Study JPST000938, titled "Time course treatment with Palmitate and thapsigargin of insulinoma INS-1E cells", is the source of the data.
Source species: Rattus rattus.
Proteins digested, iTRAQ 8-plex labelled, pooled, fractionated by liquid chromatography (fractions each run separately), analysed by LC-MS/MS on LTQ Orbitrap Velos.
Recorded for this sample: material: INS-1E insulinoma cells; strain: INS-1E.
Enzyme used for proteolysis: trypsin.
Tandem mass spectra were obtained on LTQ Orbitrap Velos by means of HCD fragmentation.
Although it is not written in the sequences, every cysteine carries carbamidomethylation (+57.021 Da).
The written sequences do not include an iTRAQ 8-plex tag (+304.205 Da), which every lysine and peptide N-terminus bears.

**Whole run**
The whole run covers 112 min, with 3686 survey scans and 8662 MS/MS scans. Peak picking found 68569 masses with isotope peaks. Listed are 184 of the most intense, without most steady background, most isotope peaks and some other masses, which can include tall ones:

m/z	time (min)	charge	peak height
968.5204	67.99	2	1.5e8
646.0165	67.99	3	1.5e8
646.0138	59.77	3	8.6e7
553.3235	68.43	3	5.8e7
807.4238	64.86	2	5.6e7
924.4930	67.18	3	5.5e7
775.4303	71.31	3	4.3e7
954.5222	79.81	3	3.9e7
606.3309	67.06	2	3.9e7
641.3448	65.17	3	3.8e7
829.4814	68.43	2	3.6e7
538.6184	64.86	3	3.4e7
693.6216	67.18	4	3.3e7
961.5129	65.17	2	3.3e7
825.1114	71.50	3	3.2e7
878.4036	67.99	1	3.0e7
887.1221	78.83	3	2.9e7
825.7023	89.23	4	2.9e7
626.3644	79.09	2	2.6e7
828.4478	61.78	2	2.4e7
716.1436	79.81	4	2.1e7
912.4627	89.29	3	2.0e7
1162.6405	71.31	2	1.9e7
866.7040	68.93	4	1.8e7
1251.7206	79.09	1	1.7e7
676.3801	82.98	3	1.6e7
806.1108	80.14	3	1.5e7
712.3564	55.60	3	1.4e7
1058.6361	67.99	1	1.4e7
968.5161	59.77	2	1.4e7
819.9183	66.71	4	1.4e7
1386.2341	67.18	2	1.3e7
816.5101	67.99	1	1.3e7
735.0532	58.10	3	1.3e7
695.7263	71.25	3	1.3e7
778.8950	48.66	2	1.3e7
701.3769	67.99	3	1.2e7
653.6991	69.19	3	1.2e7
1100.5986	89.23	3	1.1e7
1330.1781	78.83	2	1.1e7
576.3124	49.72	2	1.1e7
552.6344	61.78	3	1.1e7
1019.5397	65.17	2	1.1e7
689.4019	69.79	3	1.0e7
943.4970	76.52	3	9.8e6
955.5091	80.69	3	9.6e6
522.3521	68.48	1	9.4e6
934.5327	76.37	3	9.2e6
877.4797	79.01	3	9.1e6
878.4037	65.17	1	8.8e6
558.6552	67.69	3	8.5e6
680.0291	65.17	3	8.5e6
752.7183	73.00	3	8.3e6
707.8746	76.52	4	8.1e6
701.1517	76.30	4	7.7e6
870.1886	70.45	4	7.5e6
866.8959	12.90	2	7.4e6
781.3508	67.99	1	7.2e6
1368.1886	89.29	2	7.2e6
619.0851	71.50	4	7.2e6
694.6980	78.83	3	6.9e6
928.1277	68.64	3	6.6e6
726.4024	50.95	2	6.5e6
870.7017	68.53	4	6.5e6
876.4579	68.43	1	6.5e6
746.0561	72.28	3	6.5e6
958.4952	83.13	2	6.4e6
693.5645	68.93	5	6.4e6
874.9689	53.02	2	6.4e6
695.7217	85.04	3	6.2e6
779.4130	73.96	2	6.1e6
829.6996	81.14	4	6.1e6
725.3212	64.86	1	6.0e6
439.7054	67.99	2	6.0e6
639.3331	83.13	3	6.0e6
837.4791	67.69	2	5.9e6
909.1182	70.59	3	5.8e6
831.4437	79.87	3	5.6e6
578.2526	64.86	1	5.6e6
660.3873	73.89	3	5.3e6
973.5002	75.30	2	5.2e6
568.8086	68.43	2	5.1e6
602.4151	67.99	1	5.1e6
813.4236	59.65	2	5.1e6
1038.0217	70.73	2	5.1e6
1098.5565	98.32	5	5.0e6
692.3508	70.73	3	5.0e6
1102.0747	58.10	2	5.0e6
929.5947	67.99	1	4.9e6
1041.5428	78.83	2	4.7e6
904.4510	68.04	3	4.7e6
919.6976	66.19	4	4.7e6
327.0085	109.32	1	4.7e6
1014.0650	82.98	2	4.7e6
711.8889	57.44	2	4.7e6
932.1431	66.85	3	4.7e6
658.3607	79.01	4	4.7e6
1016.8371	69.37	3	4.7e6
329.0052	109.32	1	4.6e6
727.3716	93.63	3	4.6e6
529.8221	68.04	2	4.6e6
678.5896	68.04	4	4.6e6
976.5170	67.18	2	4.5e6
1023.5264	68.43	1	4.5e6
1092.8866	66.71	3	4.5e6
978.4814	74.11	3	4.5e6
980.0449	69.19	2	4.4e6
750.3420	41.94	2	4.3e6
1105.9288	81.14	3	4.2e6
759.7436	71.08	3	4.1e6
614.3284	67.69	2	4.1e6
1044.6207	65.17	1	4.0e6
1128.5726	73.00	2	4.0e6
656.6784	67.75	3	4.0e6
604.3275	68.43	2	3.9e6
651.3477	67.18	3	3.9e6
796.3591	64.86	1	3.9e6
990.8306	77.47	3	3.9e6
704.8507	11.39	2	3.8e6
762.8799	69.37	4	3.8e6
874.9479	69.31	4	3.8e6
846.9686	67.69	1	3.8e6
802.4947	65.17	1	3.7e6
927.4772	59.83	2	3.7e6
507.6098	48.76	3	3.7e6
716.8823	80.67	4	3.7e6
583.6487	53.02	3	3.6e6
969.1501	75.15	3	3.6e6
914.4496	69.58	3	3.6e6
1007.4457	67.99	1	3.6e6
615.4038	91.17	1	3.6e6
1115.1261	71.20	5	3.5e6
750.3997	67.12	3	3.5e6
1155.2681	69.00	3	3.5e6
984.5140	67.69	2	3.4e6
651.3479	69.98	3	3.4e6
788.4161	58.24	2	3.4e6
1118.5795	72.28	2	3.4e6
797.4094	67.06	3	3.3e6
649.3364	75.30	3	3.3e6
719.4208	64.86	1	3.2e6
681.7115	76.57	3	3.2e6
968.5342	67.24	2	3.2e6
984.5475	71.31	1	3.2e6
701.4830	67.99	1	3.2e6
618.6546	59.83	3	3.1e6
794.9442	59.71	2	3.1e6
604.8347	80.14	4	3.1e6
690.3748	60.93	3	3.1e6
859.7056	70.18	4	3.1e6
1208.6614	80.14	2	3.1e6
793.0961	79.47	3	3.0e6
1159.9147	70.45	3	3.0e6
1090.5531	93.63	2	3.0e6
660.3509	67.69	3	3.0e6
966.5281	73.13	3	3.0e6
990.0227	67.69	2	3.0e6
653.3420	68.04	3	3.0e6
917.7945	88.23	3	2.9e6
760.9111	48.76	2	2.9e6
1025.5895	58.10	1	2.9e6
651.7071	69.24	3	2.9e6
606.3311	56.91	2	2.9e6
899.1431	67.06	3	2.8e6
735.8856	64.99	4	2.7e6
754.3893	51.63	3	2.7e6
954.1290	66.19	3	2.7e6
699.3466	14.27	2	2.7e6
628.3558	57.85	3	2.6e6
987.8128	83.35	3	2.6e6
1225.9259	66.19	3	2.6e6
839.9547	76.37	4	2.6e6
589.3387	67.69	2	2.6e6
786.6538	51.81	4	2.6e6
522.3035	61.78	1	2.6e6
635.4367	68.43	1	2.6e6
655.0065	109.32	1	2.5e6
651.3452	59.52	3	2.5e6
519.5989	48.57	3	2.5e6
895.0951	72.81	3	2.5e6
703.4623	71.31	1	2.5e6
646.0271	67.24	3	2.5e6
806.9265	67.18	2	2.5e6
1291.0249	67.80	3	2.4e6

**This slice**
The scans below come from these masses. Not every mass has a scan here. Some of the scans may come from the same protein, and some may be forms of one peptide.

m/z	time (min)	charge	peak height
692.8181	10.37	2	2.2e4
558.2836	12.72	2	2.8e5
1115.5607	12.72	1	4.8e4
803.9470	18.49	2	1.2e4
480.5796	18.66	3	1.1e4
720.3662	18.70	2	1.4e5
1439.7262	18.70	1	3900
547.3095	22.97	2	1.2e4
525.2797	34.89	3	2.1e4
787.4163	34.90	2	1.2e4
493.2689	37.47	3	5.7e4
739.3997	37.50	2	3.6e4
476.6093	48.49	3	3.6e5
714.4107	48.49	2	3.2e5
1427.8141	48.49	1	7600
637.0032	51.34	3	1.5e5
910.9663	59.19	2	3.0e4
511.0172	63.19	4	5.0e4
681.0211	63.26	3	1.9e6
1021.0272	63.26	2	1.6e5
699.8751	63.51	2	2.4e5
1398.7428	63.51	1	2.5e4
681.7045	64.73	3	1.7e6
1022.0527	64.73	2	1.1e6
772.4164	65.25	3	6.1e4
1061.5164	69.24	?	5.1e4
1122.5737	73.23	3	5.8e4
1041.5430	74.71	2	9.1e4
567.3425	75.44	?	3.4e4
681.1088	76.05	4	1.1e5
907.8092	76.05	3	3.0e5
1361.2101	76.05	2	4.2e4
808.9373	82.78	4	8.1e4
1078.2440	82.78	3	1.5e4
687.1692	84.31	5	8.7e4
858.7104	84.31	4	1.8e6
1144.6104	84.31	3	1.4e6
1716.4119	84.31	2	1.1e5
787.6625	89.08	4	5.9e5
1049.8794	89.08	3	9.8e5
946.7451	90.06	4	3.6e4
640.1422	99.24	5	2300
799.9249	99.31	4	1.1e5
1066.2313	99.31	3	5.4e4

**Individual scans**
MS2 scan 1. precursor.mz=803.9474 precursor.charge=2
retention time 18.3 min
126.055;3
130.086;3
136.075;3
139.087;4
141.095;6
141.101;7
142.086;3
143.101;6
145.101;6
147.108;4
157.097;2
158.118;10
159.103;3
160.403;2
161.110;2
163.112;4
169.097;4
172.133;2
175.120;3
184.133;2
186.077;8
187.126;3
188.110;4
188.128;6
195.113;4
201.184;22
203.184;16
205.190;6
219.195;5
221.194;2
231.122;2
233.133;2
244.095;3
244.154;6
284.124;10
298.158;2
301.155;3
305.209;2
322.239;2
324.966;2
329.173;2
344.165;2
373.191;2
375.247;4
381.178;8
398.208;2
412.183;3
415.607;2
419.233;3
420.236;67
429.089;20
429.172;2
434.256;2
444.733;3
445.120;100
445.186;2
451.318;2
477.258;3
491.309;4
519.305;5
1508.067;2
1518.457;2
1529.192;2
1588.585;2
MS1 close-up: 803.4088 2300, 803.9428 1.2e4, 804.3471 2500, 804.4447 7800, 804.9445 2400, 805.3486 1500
Explained peaks: no ion series assigned
Rank 1: no peptide assigned

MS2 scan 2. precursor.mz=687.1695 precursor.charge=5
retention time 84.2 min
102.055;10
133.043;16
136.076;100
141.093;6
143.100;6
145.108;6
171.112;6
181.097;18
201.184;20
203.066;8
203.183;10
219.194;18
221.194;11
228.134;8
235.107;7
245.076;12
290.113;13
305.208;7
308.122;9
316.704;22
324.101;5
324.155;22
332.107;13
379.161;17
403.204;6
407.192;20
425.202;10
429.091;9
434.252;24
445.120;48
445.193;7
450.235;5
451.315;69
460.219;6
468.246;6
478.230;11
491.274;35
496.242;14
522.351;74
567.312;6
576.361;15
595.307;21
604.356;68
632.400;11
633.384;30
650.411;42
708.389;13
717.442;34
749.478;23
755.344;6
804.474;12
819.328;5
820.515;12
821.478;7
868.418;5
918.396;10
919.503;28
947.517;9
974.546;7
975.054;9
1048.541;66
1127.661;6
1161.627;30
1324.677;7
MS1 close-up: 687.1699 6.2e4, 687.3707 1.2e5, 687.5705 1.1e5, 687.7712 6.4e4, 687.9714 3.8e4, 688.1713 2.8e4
Explained peaks: 451.315 -> y1, 522.351 -> y2, 650.411 -> y3, 749.478 -> y4, 820.515 -> y5, 974.546 -> y16²⁺, 434.252 -> b1, 491.274 -> b2, 604.356 -> b3, 717.442 -> b4, 804.474 -> b5, 919.503 -> b6, 1048.541 -> b7, 1161.627 -> b8, 1324.677 -> b9, 632.400 -> y3-H2O, 633.384 -> y3-NH3, 576.361 -> a3, 171.112 -> int(GI), 203.066 -> int(SD), 228.134 -> int(VQ), 235.107 -> int(YA), 245.076 -> int(DE), 290.113 -> int(GSY-H2O), 308.122 -> int(GSY), 324.101 -> int(YC), 324.155 -> int(PPE), 332.107 -> int(SDE), 379.161 -> int(GSYA), 425.202 -> int(PPET), 445.193 -> int(LSDE), 496.242 -> int(PPETA), 595.307 -> int(PPETAV), 102.055 -> imm E, 133.043 -> imm C(cam), 136.076 -> imm Y, 305.208 -> tag ion, 975.054 -> y16²⁺ M+1
Rank 1: EGILSDEIYCPPETAVLLGSYAVQAK
How sure: almost certain, 99%
From: Ezrin (Ezr, P31977, Rattus norvegicus)

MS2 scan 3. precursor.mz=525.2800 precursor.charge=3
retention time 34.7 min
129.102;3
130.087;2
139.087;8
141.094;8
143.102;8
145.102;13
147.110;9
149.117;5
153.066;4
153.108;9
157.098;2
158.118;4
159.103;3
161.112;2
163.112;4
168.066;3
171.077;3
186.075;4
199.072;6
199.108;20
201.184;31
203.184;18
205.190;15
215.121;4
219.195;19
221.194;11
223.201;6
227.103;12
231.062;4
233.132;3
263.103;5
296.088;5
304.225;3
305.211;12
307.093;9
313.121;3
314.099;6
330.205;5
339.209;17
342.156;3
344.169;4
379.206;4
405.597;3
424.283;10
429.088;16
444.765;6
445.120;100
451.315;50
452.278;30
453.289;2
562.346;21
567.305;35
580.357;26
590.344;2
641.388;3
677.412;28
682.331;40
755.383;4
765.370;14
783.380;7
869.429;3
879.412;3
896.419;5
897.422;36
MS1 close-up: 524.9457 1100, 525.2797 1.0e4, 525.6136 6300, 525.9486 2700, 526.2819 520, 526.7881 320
Explained peaks: 451.315 -> y1, 580.357 -> y2, 677.412 -> y3, 339.209 -> y3²⁺, 452.278 -> b1, 567.305 -> b2, 682.331 -> b3, 783.380 -> b4, 897.422 -> b5, 562.346 -> y2-H2O, 330.205 -> y3-H2O²⁺, 765.370 -> b4-H2O, 879.412 -> b5-H2O, 424.283 -> a1, 755.383 -> a4, 869.429 -> a5, 199.108 -> int(PE-CO), 227.103 -> int(PE), 231.062 -> int(DD), 305.211 -> tag ion, 453.289 -> b1 M+1
Rank 1: FDDTNPEK
How sure: almost certain, 99%
From: Bifunctional glutamate/proline--tRNA ligase (Eprs1, A0A8I6GJ92, Rattus norvegicus)

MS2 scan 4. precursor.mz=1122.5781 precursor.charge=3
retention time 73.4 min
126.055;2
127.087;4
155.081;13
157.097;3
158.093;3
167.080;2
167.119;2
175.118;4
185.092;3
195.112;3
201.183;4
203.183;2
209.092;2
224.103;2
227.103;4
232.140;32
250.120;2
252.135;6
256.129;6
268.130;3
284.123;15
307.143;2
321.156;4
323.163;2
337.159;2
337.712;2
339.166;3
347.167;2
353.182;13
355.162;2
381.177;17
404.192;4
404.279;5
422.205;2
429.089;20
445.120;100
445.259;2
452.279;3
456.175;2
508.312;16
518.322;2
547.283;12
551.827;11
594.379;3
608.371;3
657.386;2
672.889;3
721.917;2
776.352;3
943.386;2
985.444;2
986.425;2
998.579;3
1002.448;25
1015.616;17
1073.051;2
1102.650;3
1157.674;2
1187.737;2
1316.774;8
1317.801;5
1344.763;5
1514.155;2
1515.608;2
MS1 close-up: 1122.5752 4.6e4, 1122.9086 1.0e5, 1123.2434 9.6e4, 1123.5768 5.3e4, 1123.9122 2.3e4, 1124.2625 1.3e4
Explained peaks: 175.118 -> y1, 232.140 -> y2, 347.167 -> y3, 547.283 -> y5, 776.352 -> y7, 1002.448 -> y9, 404.279 -> b1, 518.322 -> b2, 337.712 -> b3²⁺, 1015.616 -> b6, 508.312 -> b6²⁺, 1102.650 -> b7, 551.827 -> b7²⁺, 608.371 -> b8²⁺, 1344.763 -> b9, 672.889 -> b9²⁺, 158.093 -> y1-NH3, 998.579 -> b6-NH3, 1316.774 -> a9, 252.135 -> int(PPG), 284.123 -> int(PGE), 339.166 -> int(PGPS), 381.177 -> int(EPPG), 456.175 -> int(PEND)
Rank 1: VNRLLDSLEPPGEPGPSTSIPENDTVDGR
How sure: highly likely, 90%
From: RCG52996, isoform CRA_a (Tfg, Q6AYR1, Rattus norvegicus)

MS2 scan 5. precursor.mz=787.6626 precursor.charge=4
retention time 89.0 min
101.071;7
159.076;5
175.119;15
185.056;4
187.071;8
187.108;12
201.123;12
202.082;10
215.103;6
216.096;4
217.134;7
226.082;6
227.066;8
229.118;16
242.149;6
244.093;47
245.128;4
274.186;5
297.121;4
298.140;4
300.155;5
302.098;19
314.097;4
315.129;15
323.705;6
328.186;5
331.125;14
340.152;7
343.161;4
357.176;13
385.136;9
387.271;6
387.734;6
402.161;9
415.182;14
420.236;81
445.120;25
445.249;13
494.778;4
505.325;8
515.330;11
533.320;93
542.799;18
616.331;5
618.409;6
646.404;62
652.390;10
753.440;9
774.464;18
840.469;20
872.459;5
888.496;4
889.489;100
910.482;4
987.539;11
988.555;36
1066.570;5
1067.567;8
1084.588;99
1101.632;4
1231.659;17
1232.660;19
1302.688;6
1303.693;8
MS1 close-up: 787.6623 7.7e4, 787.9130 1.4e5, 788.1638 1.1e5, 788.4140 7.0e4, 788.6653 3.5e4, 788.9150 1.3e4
Explained peaks: 175.119 -> y1, 274.186 -> y2, 387.271 -> y3, 515.330 -> y4, 652.390 -> y5, 753.440 -> y6, 840.469 -> y7, 987.539 -> y8, 1084.588 -> y9, 542.799 -> y9²⁺, 1231.659 -> y10, 616.331 -> y10²⁺, 1302.688 -> y11, 420.236 -> b1, 533.320 -> b2, 646.404 -> b3, 774.464 -> b4, 889.489 -> b5, 988.555 -> b6, 1101.632 -> b7, 1066.570 -> y9-H2O, 1067.567 -> y9-NH3, 505.325 -> a2, 618.409 -> a3, 159.076 -> int(DA-CO), 187.071 -> int(DA), 187.108 -> int(DV-CO), 201.123 -> int(LS), 202.082 -> int(SN), 215.103 -> int(DV), 216.096 -> int(QD-CO), 217.134 -> int(FP-CO), 229.118 -> int(LD), 242.149 -> int(LQ), 244.093 -> int(QD), 245.128 -> int(FP), 297.121 -> int(NEA-H2O), 300.155 -> int(LDA), 302.098 -> int(DAD), 315.129 -> int(NEA), 328.186 -> int(DVL), 331.125 -> int(SNE), 343.161 -> int(QDV), 357.176 -> int(LQD), 402.161 -> int(SNEA), 415.182 -> int(LDAD), 101.071 -> imm Q, 1232.660 -> y10 M+1, 1303.693 -> y11 M+1
Rank 1: DILQDVLDADLSNEAFPFSTHQLVR
How sure: almost certain, 99%
From: Sarcosine dehydrogenase, mitochondrial (Sardh, Q64380, Rattus norvegicus)

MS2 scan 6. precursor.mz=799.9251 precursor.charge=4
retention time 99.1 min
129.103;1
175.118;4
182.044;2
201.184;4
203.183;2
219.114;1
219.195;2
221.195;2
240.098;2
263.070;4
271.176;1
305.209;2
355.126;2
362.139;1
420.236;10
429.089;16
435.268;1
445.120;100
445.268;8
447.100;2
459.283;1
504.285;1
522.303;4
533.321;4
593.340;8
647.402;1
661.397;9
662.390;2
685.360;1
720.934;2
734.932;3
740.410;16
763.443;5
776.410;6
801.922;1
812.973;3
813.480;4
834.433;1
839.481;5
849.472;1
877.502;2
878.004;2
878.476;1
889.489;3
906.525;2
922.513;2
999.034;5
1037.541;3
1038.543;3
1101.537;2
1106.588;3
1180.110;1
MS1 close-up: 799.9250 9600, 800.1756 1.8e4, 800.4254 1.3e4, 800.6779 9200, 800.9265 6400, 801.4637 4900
Explained peaks: 175.118 -> y1, 435.268 -> y3, 522.303 -> y4, 593.340 -> y5, 740.410 -> y6, 839.481 -> y7, 1101.537 -> y9, 420.236 -> b1, 533.321 -> b2, 776.410 -> b4, 889.489 -> b5, 734.932 -> b7²⁺, 763.443 -> b8²⁺, 812.973 -> b9²⁺, 877.502 -> b10²⁺, 999.034 -> b12²⁺, 271.176 -> y2-NH3, 504.285 -> y4-H2O, 922.513 -> y8-CH4SO, 1037.541 -> y9-CH4SO, 362.139 -> int(VDM(ox)), 305.209 -> tag ion, 813.480 -> b9²⁺ M+1, 878.004 -> b10²⁺ M+1, 1038.543 -> y9-CH4SO M+1
Rank 1: DIQDLKFGVEQDVDM(ox)VFASFIR
How sure: almost certain, 99%
From: Pyruvate kinase PKM (Pkm, P11980, Rattus norvegicus)

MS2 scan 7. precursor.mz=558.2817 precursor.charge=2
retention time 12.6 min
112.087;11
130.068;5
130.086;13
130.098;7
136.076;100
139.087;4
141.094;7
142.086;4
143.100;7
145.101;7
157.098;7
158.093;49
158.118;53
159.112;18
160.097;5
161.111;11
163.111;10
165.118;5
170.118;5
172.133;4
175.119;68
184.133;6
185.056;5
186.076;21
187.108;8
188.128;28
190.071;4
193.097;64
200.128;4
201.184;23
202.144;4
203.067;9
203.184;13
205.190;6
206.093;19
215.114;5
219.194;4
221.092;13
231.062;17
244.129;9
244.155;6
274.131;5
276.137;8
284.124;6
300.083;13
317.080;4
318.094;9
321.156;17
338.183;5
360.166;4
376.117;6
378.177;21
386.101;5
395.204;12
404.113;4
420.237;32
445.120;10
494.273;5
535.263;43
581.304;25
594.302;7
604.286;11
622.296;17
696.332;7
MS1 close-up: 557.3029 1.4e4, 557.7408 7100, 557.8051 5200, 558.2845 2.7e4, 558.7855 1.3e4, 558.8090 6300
Explained peaks: 175.119 -> y1, 338.183 -> y2, 395.204 -> y3, 494.273 -> y4, 581.304 -> y5, 696.332 -> y6, 420.237 -> b1, 535.263 -> b2, 622.296 -> b3, 158.093 -> y1-NH3, 321.156 -> y2-NH3, 378.177 -> y3-NH3, 604.286 -> b3-H2O, 594.302 -> a3, 157.098 -> int(VG), 159.112 -> int(SV-CO), 185.056 -> int(DS-H2O), 187.108 -> int(SV), 193.097 -> int(GY-CO), 203.067 -> int(DS), 221.092 -> int(GY), 244.129 -> int(SVG), 112.087 -> imm R-NH3, 136.076 -> imm Y
Rank 1: DDSVGYR
How sure: almost certain, 99%
From: ER membrane protein complex subunit 1 (Emc1, A0A8I5ZYA8, Rattus norvegicus)

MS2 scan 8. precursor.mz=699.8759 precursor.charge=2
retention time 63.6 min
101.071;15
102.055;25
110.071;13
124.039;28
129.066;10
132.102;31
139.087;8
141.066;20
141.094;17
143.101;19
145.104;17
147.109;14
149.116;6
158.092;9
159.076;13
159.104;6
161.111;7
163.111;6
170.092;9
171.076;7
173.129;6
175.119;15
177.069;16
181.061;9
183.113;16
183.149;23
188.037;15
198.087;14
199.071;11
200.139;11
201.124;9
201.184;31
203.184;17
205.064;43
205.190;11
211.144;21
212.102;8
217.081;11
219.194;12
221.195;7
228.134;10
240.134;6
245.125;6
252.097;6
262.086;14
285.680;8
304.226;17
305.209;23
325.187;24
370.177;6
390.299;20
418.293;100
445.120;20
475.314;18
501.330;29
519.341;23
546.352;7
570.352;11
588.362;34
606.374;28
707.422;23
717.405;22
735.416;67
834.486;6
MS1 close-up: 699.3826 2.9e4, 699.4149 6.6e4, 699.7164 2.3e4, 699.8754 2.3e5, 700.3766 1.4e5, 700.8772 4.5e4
Explained peaks: 132.102 -> y1, 418.293 -> b1, 519.341 -> b2, 606.374 -> b3, 735.416 -> b4, 834.486 -> b5, 501.330 -> b2-H2O, 588.362 -> b3-H2O, 717.405 -> b4-H2O, 390.299 -> a1, 707.422 -> a4, 262.086 -> int(GM(ox)G), 102.055 -> imm E, 305.209 -> tag ion
Rank 1: LTSEVTGM(ox)GAL
How sure: almost certain, 99%
From: Poly(rC) binding protein 3 (Pcbp3, A0ABK0LBV7, Rattus norvegicus)

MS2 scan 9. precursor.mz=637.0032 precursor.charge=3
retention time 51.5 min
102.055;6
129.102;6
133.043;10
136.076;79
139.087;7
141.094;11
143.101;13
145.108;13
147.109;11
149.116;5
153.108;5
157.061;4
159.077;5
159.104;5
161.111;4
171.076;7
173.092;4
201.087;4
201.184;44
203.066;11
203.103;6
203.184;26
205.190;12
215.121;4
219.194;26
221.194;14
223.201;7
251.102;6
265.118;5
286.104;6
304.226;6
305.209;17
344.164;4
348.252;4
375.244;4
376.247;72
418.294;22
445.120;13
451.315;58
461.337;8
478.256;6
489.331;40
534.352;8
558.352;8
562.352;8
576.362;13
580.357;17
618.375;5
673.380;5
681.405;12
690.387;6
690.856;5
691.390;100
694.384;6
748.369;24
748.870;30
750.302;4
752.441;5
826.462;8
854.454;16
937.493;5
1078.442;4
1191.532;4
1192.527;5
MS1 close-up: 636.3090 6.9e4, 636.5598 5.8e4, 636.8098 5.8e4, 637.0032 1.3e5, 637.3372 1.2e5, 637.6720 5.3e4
Explained peaks: 451.315 -> y1, 580.357 -> y2, 681.405 -> y3, 752.441 -> y4, 376.247 -> b1, 489.331 -> b2, 576.362 -> b3, 691.390 -> b4, 854.454 -> b5, 562.352 -> y2-H2O, 558.352 -> b3-H2O, 673.380 -> b4-H2O, 937.493 -> b6-H2O, 348.252 -> a1, 461.337 -> a2, 826.462 -> a5, 173.092 -> int(AT), 203.066 -> int(SD), 265.118 -> int(YT), 102.055 -> imm E, 136.076 -> imm Y, 305.209 -> tag ion
Rank 1: ALSDYTSDATEK
How sure: almost certain, 99%
From: Methionine synthase reductase (Mtrr, Q498R1, Rattus norvegicus)

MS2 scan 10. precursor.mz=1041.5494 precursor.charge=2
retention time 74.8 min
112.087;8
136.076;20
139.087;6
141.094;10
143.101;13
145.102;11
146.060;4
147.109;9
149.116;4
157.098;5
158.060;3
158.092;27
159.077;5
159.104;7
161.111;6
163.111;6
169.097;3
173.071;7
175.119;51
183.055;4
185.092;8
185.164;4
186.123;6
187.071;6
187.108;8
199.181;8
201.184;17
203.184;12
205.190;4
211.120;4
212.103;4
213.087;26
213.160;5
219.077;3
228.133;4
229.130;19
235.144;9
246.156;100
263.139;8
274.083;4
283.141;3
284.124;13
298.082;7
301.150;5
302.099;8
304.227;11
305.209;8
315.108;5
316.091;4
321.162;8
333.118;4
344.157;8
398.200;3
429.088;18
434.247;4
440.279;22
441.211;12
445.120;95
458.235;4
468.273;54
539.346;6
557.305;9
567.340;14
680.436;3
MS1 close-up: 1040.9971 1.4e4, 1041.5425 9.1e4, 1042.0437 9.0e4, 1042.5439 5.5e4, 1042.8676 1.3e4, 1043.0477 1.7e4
Explained peaks: no ion series assigned
Rank 1: no reliable match

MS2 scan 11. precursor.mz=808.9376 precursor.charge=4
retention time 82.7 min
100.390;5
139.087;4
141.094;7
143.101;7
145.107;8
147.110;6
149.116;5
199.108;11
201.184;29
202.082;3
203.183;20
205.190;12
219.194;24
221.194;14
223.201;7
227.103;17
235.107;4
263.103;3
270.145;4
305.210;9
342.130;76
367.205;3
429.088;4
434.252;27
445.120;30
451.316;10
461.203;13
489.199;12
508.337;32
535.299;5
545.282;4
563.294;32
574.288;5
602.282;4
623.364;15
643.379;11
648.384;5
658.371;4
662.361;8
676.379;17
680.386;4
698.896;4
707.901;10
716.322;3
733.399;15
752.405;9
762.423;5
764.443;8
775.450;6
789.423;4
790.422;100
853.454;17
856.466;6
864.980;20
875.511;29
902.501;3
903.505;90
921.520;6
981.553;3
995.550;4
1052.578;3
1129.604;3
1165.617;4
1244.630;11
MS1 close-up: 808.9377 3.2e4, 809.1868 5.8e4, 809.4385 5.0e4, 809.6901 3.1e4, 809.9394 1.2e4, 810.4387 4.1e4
Explained peaks: 451.316 -> y1, 508.337 -> y2, 623.364 -> y3, 752.405 -> y4, 853.454 -> y5, 643.379 -> y6²⁺, 707.901 -> y7²⁺, 764.443 -> y8²⁺, 864.980 -> y10²⁺, 921.520 -> y11²⁺, 1052.578 -> y13²⁺, 1165.617 -> y15²⁺, 434.252 -> b1, 563.294 -> b2, 676.379 -> b3, 733.399 -> b4, 790.422 -> b5, 903.505 -> b6, 1129.604 -> b8, 1244.630 -> b9, 698.896 -> y7-H2O²⁺, 856.466 -> y10-NH3²⁺, 545.282 -> b2-H2O, 658.371 -> b3-H2O, 535.299 -> a2, 648.384 -> a3, 762.423 -> a5, 875.511 -> a6, 199.108 -> int(PE-CO), 202.082 -> int(NS), 227.103 -> int(PE), 235.107 -> int(DF-CO), 263.103 -> int(DF), 342.130 -> int(PED), 489.199 -> int(PEDF), 602.282 -> int(PEDFL), 716.322 -> int(PEDFLN), 305.210 -> tag ion
Rank 1: EELGGLPEDFLNSLEKTEDGK
How sure: almost certain, 99%
From: Thimet oligopeptidase (Thop1, P24155, Rattus norvegicus)

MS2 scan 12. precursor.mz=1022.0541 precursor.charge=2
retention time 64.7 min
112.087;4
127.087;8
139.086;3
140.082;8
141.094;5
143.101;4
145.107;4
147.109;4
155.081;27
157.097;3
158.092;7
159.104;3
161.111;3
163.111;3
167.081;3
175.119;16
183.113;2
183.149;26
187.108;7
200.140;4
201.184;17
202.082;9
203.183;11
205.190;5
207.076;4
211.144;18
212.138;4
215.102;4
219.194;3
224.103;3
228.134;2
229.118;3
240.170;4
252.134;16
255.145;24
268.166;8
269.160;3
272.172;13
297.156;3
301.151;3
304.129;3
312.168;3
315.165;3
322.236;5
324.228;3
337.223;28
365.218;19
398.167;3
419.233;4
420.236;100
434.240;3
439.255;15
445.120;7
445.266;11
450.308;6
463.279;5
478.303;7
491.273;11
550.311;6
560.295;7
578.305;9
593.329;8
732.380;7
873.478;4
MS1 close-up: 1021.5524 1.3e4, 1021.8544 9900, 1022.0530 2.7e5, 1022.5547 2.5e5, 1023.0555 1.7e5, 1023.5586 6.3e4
Explained peaks: 175.119 -> y1, 272.172 -> y2, 873.478 -> y8, 420.236 -> b1, 491.273 -> b2, 578.305 -> b3, 732.380 -> b5, 158.092 -> y1-NH3, 255.145 -> y2-NH3, 560.295 -> b3-H2O, 463.279 -> a2, 550.311 -> a3, 252.134 -> int(PGP), 268.166 -> int(GPL), 297.156 -> int(SNI-H2O), 301.151 -> int(VSN), 315.165 -> int(SNI), 324.228 -> int(PLI), 365.218 -> int(PGPL), 439.255 -> int(PLID), 478.303 -> int(PGPLI), 593.329 -> int(PGPLID), 112.087 -> imm R-NH3
Rank 1: DASPGPLIDVSNISTPR
How sure: highly likely, 90%
From: Exocyst complex component 4 (Exoc4, Q62824, Rattus norvegicus)

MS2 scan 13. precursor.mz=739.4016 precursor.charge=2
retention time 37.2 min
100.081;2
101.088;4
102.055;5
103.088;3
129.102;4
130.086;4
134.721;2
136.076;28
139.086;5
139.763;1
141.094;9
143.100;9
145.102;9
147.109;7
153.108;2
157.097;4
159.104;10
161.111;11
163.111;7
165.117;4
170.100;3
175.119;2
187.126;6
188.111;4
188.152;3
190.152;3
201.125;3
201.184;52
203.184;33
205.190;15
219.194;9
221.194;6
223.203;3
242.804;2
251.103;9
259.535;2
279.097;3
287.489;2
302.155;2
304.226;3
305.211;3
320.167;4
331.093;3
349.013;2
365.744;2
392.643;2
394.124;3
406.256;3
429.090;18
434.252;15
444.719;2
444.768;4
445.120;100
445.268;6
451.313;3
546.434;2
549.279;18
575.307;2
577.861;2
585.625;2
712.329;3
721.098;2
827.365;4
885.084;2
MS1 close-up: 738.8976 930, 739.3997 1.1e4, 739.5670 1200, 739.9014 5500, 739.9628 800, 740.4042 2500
Explained peaks: 451.313 -> y1, 434.252 -> b1, 549.279 -> b2, 827.365 -> b4, 406.256 -> a1, 102.055 -> imm E, 136.076 -> imm Y, 305.211 -> tag ion
Rank 1: EDYDLSK
How sure: highly likely, 90%
From: Secretogranin-3 (Scg3, P47868, Rattus norvegicus)

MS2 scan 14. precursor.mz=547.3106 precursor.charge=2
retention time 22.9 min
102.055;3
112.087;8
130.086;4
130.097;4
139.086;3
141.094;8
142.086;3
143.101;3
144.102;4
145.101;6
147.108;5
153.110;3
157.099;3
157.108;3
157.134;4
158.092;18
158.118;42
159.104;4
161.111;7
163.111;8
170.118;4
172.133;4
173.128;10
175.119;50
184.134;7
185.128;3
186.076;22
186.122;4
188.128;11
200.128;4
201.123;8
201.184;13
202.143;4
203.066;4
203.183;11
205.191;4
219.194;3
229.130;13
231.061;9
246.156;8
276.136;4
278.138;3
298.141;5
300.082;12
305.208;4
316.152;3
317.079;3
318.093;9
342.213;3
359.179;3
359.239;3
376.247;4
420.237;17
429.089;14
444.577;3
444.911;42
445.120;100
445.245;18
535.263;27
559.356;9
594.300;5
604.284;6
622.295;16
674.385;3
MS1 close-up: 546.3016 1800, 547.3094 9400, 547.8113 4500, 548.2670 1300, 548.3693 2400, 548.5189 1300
Explained peaks: 175.119 -> y1, 246.156 -> y2, 359.239 -> y3, 559.356 -> y5, 674.385 -> y6, 420.237 -> b1, 535.263 -> b2, 622.295 -> b3, 157.108 -> y1-H2O, 158.092 -> y1-NH3, 229.130 -> y2-NH3, 342.213 -> y3-NH3, 604.284 -> b3-H2O, 594.300 -> a3, 298.141 -> int(DSI-H2O), 316.152 -> int(DSI), 112.087 -> imm R-NH3, 305.208 -> tag ion
Rank 1: DDSIIAR
How sure: almost certain, 99%
From: Ifi47 protein (Ifi47, Q6NYB8, Rattus norvegicus)

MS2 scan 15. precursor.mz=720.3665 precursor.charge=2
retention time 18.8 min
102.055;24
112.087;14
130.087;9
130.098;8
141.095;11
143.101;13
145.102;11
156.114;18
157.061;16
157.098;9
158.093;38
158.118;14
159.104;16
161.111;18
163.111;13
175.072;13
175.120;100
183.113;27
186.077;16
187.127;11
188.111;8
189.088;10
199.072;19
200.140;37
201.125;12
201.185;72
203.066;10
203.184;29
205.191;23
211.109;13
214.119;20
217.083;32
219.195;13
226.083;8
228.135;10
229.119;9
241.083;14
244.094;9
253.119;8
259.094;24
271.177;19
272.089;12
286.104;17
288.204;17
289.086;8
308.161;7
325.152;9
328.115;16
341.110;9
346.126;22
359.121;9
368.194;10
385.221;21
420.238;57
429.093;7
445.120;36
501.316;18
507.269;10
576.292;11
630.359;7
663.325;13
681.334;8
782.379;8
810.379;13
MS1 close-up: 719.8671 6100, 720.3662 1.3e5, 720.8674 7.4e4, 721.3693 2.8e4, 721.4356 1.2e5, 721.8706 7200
Explained peaks: 175.120 -> y1, 288.204 -> y2, 501.316 -> y4, 630.359 -> y5, 420.238 -> b1, 507.269 -> b2, 681.334 -> b4, 810.379 -> b5, 158.093 -> y1-NH3, 271.177 -> y2-NH3, 385.221 -> y3-NH3, 576.292 -> b3-H2O, 663.325 -> b4-H2O, 782.379 -> a5, 328.115 -> int(SEE-H2O), 346.126 -> int(SEE), 102.055 -> imm E, 112.087 -> imm R-NH3
Rank 1: DSSSEEVNLR
How sure: almost certain, 99%
From: Spartin (Spart, E9PT90, Rattus norvegicus)

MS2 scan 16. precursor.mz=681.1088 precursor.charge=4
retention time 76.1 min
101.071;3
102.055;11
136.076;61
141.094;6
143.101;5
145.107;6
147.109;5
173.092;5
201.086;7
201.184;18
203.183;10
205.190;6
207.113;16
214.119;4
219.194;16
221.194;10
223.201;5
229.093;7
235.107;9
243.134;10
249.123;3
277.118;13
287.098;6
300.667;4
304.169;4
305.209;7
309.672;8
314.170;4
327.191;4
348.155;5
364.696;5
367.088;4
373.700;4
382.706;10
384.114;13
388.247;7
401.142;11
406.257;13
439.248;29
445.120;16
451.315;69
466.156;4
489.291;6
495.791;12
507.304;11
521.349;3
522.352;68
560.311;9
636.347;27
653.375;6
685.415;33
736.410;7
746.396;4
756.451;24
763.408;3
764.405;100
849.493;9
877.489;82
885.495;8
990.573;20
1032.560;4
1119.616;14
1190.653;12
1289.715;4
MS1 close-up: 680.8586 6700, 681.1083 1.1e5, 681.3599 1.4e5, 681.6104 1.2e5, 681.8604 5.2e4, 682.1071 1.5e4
Explained peaks: 451.315 -> y1, 522.352 -> y2, 685.415 -> y3, 756.451 -> y4, 885.495 -> y5, 1032.560 -> y6, 406.257 -> b1, 507.304 -> b2, 636.347 -> b3, 764.405 -> b4, 877.489 -> b5, 990.573 -> b6, 1119.616 -> b7, 1190.653 -> b8, 1289.715 -> b9, 489.291 -> b2-H2O, 746.396 -> b4-H2O, 736.410 -> a4, 849.493 -> a5, 173.092 -> int(EA-CO), 201.086 -> int(EA), 207.113 -> int(AY-CO), 214.119 -> int(VN), 229.093 -> int(NN), 235.107 -> int(AY), 243.134 -> int(IE), 249.123 -> int(FE-CO), 277.118 -> int(FE), 287.098 -> int(NGD), 314.170 -> int(IEA), 348.155 -> int(FEA), 401.142 -> int(NNGD), 101.071 -> imm Q, 102.055 -> imm E, 136.076 -> imm Y, 305.209 -> tag ion
Rank 1: TTEQLIEAVNNGDFEAYAK
How sure: almost certain, 99%
From: Calcium/calmodulin-dependent protein kinase type II subunit beta (Camk2b, P08413, Rattus norvegicus)

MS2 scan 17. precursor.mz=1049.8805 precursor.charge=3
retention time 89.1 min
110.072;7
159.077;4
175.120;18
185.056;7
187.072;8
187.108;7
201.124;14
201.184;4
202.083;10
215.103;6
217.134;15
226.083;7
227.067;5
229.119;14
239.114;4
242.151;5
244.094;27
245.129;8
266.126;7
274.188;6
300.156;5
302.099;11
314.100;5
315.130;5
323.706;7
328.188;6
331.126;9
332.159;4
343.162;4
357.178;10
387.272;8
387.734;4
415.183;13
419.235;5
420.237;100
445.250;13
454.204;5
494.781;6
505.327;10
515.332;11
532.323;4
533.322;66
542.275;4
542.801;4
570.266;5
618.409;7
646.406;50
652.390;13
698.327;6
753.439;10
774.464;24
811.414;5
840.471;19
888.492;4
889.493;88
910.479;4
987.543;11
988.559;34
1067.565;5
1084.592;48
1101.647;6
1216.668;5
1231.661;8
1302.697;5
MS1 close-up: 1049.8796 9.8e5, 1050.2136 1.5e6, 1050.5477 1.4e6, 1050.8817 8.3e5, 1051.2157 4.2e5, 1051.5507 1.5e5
Same neutral mass as scan 5, in a different charge state and at about the same time. The peaks in common include that scan's y5, y6, y7, y8, y9, y9²⁺, y10 and y11.
Explained peaks: 175.120 -> y1, 274.188 -> y2, 387.272 -> y3, 515.332 -> y4, 652.390 -> y5, 753.439 -> y6, 840.471 -> y7, 987.543 -> y8, 1084.592 -> y9, 542.801 -> y9²⁺, 1231.661 -> y10, 1302.697 -> y11, 420.237 -> b1, 533.322 -> b2, 646.406 -> b3, 774.464 -> b4, 889.493 -> b5, 988.559 -> b6, 1101.647 -> b7, 1216.668 -> b8, 1067.565 -> y9-NH3, 505.327 -> a2, 618.409 -> a3, 159.077 -> int(DA-CO), 187.072 -> int(DA), 187.108 -> int(DV-CO), 201.124 -> int(LS), 202.083 -> int(SN), 215.103 -> int(DV), 217.134 -> int(FP-CO), 229.119 -> int(LD), 239.114 -> int(TH), 242.151 -> int(LQ), 244.094 -> int(QD), 245.129 -> int(FP), 266.126 -> int(HQ), 300.156 -> int(LDA), 302.099 -> int(DAD), 315.130 -> int(NEA), 328.188 -> int(DVL), 331.126 -> int(SNE), 332.159 -> int(PFS), 343.162 -> int(QDV), 357.178 -> int(LQD), 415.183 -> int(LDAD), 454.204 -> int(STHQ), 570.266 -> int(PFSTH), 698.327 -> int(PFSTHQ), 110.072 -> imm H
Rank 1: DILQDVLDADLSNEAFPFSTHQLVR
How sure: almost certain, 99%
From: Sarcosine dehydrogenase, mitochondrial (Sardh, Q64380, Rattus norvegicus)

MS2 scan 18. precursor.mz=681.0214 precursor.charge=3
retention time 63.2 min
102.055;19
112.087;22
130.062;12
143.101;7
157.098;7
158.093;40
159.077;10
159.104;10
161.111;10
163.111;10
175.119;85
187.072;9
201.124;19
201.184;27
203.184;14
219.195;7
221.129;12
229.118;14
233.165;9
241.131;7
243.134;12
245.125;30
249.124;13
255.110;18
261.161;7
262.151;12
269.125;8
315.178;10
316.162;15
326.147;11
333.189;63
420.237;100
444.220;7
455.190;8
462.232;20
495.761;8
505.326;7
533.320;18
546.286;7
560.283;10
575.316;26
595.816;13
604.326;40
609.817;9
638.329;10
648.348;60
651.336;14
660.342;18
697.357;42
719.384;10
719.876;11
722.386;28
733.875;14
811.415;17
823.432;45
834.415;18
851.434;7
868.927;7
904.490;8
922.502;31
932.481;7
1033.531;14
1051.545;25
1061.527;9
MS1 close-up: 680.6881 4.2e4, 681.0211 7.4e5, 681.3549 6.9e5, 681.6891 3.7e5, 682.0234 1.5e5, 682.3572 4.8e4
Explained peaks: 175.119 -> y1, 262.151 -> y2, 333.189 -> y3, 462.232 -> y4, 575.316 -> y5, 722.386 -> y6, 823.432 -> y7, 922.502 -> y8, 1051.545 -> y9, 604.326 -> y10²⁺, 697.357 -> y12²⁺, 811.415 -> y14²⁺, 420.237 -> b1, 533.320 -> b2, 648.348 -> b3, 719.384 -> b4, 834.415 -> b5, 495.761 -> b6²⁺, 560.283 -> b7²⁺, 609.817 -> b8²⁺, 660.342 -> b9²⁺, 733.875 -> b10²⁺, 158.093 -> y1-NH3, 245.125 -> y2-NH3, 315.178 -> y3-H2O, 316.162 -> y3-NH3, 444.220 -> y4-H2O, 904.490 -> y8-H2O, 1033.531 -> y9-H2O, 595.816 -> y10-NH3²⁺, 651.336 -> b9-H2O²⁺, 505.326 -> a2, 159.077 -> int(AS), 187.072 -> int(DA), 201.124 -> int(VT), 221.129 -> int(TF-CO), 229.118 -> int(LD), 233.165 -> int(FL-CO), 243.134 -> int(LE), 249.124 -> int(TF), 261.161 -> int(FL), 102.055 -> imm E, 112.087 -> imm R-NH3
Rank 1: DLDADREVTFLEASR
How sure: almost certain, 99%
From: Ras-related protein Rab-4A (Rab4a, P05714, Rattus norvegicus)

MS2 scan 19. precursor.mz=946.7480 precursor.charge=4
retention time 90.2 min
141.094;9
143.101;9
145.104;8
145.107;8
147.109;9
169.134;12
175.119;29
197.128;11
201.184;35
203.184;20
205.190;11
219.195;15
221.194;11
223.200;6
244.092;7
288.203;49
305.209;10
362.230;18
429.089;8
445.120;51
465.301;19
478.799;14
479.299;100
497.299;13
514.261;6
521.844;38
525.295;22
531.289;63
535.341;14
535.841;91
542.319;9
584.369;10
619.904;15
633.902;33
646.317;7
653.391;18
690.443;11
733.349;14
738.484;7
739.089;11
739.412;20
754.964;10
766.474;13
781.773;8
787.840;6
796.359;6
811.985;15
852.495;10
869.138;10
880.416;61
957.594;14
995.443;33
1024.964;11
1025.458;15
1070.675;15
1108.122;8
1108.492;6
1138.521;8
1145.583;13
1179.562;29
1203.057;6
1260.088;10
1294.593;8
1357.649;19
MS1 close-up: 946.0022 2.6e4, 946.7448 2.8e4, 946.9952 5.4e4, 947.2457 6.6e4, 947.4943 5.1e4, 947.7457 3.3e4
Explained peaks: 175.119 -> y1, 288.203 -> y2, 531.289 -> y4, 646.317 -> y5, 733.349 -> y6, 880.416 -> y7, 995.443 -> y8, 1179.562 -> y10, 1294.593 -> y11, 1024.964 -> y18²⁺, 1138.521 -> y20²⁺, 1203.057 -> y21²⁺, 1357.649 -> y24²⁺, 362.230 -> b1, 525.295 -> b2, 957.594 -> b3, 479.299 -> b3²⁺, 1070.675 -> b4, 535.841 -> b4²⁺, 584.369 -> b5²⁺, 633.902 -> b6²⁺, 690.443 -> b7²⁺, 754.964 -> b8²⁺, 811.985 -> b9²⁺, 1108.122 -> b15²⁺, 514.261 -> y4-NH3, 497.299 -> a2, 169.134 -> int(PV-CO), 197.128 -> int(PV), 244.092 -> int(EN), 305.209 -> tag ion, 1025.458 -> y18²⁺ M+1
Rank 1: GYKIPVIENLGATLDQFDAIDFSDNEIR + a sodium ion in place of a proton (+21.982 Da) (site open)
How sure: highly likely, 90%
From: Small nuclear ribonucleoprotein polypeptide A' (Snrpa1, A0A8I6AMZ5, Rattus norvegicus)

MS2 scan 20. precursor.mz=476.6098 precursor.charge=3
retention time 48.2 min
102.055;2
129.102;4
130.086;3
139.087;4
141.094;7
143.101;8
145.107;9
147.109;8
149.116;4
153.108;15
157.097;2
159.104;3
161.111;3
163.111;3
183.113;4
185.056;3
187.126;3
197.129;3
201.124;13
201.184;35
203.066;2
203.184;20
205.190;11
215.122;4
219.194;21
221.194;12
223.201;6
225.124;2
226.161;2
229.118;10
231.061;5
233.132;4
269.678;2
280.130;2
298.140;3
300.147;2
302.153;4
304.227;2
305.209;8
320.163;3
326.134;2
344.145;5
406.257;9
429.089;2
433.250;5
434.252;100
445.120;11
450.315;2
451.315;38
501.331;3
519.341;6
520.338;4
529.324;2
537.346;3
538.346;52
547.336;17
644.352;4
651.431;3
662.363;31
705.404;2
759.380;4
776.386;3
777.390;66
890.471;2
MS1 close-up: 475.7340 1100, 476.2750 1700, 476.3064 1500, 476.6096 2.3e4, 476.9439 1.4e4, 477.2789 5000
Explained peaks: 451.315 -> y1, 226.161 -> y1²⁺, 538.346 -> y2, 269.678 -> y2²⁺, 651.431 -> y3, 434.252 -> b1, 547.336 -> b2, 662.363 -> b3, 777.390 -> b4, 890.471 -> b5, 520.338 -> y2-H2O, 529.324 -> b2-H2O, 644.352 -> b3-H2O, 759.380 -> b4-H2O, 406.257 -> a1, 519.341 -> a2, 183.113 -> int(LS-H2O), 201.124 -> int(LS), 203.066 -> int(DD-CO), 229.118 -> int(LD), 231.061 -> int(DD), 344.145 -> int(LDD), 102.055 -> imm E, 305.209 -> tag ion
Rank 1: ELDDLSK
How sure: almost certain, 99%
From: Ubiquitin/ISG15-conjugating enzyme E2 L6 (Ube2l6, Q4V8J2, Rattus norvegicus)

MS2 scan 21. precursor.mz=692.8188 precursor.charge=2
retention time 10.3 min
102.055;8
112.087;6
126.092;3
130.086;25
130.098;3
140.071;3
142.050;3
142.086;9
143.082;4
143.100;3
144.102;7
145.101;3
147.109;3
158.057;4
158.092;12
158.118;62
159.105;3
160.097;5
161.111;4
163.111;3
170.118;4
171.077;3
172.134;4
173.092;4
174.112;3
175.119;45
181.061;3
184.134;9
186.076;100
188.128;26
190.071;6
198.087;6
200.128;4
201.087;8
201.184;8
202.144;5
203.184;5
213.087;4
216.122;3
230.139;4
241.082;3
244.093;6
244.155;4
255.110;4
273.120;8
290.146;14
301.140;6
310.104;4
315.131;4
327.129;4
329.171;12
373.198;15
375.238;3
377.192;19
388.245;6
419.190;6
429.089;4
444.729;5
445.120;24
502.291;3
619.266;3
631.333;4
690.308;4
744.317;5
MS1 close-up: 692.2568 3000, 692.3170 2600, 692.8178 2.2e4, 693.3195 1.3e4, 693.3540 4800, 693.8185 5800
Explained peaks: 175.119 -> y1, 290.146 -> y2, 419.190 -> y3, 619.266 -> y5, 690.308 -> y6, 158.092 -> y1-NH3, 273.120 -> y2-NH3, 502.291 -> b2-CH4SO, 631.333 -> b3-CH4SO, 102.055 -> imm E, 112.087 -> imm R-NH3
Rank 1: M(ox)NEAAEEDR
How sure: almost certain, 99%
From: Protein IWS1 homolog (Iws1, Q3SWT4, Rattus norvegicus)

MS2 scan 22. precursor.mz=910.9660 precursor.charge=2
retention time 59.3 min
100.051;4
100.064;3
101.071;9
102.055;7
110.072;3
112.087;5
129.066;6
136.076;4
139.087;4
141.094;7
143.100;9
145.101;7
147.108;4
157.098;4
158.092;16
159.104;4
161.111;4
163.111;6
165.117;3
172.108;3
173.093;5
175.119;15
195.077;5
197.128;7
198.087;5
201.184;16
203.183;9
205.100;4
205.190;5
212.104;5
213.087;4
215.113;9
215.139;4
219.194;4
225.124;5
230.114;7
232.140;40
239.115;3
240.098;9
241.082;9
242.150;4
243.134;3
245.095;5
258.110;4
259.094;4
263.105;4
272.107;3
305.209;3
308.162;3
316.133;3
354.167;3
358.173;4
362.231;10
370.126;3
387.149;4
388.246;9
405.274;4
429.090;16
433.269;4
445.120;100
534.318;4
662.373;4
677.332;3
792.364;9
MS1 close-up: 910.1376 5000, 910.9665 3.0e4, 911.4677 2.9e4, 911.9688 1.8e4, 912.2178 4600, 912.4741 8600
Explained peaks: 175.119 -> y1, 232.140 -> y2, 534.318 -> b2, 662.373 -> b3, 158.092 -> y1-NH3, 215.113 -> y2-NH3, 101.071 -> imm Q, 102.055 -> imm E, 112.087 -> imm R-NH3, 305.209 -> tag ion
Rank 1: TQQIQEELEADGR
How sure: highly likely, 90%
From: Trichoplein keratin filament-binding protein (Tchp, D3ZY42, Rattus norvegicus)

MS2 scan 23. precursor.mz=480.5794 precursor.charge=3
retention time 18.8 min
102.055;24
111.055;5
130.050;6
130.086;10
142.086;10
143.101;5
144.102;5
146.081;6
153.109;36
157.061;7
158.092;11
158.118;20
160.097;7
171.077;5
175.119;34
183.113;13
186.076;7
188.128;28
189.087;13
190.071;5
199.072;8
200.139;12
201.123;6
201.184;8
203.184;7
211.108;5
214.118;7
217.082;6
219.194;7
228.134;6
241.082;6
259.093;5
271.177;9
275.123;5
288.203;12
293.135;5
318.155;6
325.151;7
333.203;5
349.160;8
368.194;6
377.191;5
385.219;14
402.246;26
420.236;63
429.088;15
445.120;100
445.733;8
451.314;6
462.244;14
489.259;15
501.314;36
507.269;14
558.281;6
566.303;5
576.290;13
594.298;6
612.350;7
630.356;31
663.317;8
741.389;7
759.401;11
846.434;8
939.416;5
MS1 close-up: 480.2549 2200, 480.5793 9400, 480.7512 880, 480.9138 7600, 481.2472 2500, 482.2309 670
The same neutral mass as scan 15, at another charge and at about the same time. The peaks in common include scan 15's b1, b2, y1, y2, y4 and y5.
Explained peaks: 175.119 -> y1, 288.203 -> y2, 402.246 -> y3, 501.314 -> y4, 630.356 -> y5, 759.401 -> y6, 846.434 -> y7, 420.236 -> b1, 507.269 -> b2, 594.298 -> b3, 939.416 -> b6, 158.092 -> y1-NH3, 271.177 -> y2-NH3, 385.219 -> y3-NH3, 612.350 -> y5-H2O, 741.389 -> y6-H2O, 489.259 -> b2-H2O, 576.290 -> b3-H2O, 663.317 -> b4-H2O, 566.303 -> a3, 189.087 -> int(SE-CO), 199.072 -> int(SE-H2O), 200.139 -> int(NL-CO), 214.118 -> int(VN), 217.082 -> int(SE), 228.134 -> int(NL), 241.082 -> int(EE-H2O), 259.093 -> int(EE), 102.055 -> imm E
Rank 1: DSSSEEVNLR
How sure: almost certain, 99%
From: Spartin (Spart, E9PT90, Rattus norvegicus)

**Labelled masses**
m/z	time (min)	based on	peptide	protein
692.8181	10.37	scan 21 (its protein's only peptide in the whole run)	M(ox)NEAAEEDR	Iws1 (rests on one peptide)
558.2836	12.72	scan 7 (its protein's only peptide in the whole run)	DDSVGYR	Emc1 (rests on one peptide)
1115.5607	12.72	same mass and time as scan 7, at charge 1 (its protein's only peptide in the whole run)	DDSVGYR	Emc1 (rests on one peptide)
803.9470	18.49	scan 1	no label	-
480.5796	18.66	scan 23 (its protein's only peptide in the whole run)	DSSSEEVNLR	Spart (rests on one peptide)
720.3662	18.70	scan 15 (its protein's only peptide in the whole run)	DSSSEEVNLR	Spart (rests on one peptide)
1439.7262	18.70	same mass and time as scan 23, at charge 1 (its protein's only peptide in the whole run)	DSSSEEVNLR	Spart (rests on one peptide)
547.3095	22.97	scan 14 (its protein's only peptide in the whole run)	DDSIIAR	Ifi47 (rests on one peptide)
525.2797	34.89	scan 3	FDDTNPEK	Eprs1
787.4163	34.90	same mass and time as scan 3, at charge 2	FDDTNPEK	Eprs1
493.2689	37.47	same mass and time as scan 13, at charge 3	EDYDLSK	Scg3
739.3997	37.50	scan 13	EDYDLSK	Scg3
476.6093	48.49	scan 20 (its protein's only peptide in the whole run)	ELDDLSK	Ube2l6 (rests on one peptide)
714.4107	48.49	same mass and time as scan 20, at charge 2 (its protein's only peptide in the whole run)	ELDDLSK	Ube2l6 (rests on one peptide)
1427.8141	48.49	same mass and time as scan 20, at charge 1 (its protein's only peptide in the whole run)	ELDDLSK	Ube2l6 (rests on one peptide)
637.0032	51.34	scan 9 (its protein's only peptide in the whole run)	ALSDYTSDATEK	Mtrr (rests on one peptide)
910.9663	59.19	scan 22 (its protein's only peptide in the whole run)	TQQIQEELEADGR	Tchp (rests on one peptide)
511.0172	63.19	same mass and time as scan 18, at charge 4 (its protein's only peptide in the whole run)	DLDADREVTFLEASR	Rab4a (rests on one peptide)
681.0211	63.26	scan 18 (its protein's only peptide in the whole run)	DLDADREVTFLEASR	Rab4a (rests on one peptide)
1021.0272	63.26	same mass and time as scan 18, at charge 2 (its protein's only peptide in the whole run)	DLDADREVTFLEASR	Rab4a (rests on one peptide)
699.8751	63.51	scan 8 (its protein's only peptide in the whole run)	LTSEVTGM(ox)GAL	Pcbp3 (rests on one peptide)
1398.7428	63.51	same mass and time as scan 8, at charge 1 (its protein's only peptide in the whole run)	LTSEVTGM(ox)GAL	Pcbp3 (rests on one peptide)
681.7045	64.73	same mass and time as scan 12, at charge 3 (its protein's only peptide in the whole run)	DASPGPLIDVSNISTPR	Exoc4 (rests on one peptide)
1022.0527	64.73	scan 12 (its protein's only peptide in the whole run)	DASPGPLIDVSNISTPR	Exoc4 (rests on one peptide)
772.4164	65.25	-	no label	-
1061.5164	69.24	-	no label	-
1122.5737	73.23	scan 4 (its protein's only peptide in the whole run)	VNRLLDSLEPPGEPGPSTSIPENDTVDGR	Tfg (rests on one peptide)
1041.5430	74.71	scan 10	no label	-
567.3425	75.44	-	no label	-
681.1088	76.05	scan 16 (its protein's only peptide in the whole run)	TTEQLIEAVNNGDFEAYAK	Camk2b (rests on one peptide)
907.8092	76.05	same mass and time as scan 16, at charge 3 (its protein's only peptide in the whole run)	TTEQLIEAVNNGDFEAYAK	Camk2b (rests on one peptide)
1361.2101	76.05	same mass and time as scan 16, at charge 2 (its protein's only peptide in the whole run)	TTEQLIEAVNNGDFEAYAK	Camk2b (rests on one peptide)
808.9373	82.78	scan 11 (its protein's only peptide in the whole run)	EELGGLPEDFLNSLEKTEDGK	Thop1 (rests on one peptide)
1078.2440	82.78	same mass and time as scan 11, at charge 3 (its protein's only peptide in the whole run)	EELGGLPEDFLNSLEKTEDGK	Thop1 (rests on one peptide)
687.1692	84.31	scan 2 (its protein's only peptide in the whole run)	EGILSDEIYCPPETAVLLGSYAVQAK	Ezr (rests on one peptide)
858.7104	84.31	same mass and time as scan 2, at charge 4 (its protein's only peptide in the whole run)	EGILSDEIYCPPETAVLLGSYAVQAK	Ezr (rests on one peptide)
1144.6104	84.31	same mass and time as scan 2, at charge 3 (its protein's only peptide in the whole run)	EGILSDEIYCPPETAVLLGSYAVQAK	Ezr (rests on one peptide)
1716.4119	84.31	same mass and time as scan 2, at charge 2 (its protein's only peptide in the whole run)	EGILSDEIYCPPETAVLLGSYAVQAK	Ezr (rests on one peptide)
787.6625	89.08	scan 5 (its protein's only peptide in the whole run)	DILQDVLDADLSNEAFPFSTHQLVR	Sardh (rests on one peptide)
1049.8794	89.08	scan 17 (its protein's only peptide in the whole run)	DILQDVLDADLSNEAFPFSTHQLVR	Sardh (rests on one peptide)
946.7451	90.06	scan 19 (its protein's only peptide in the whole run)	GYKIPVIENLGATLDQFDAIDFSDNEIR and a sodium ion in place of a proton (+21.982 Da), position not fixed by the fragments	Snrpa1 (rests on one peptide)
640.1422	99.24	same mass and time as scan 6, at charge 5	DIQDLKFGVEQDVDM(ox)VFASFIR	Pkm
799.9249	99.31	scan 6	DIQDLKFGVEQDVDM(ox)VFASFIR	Pkm
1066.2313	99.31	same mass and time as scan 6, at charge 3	DIQDLKFGVEQDVDM(ox)VFASFIR	Pkm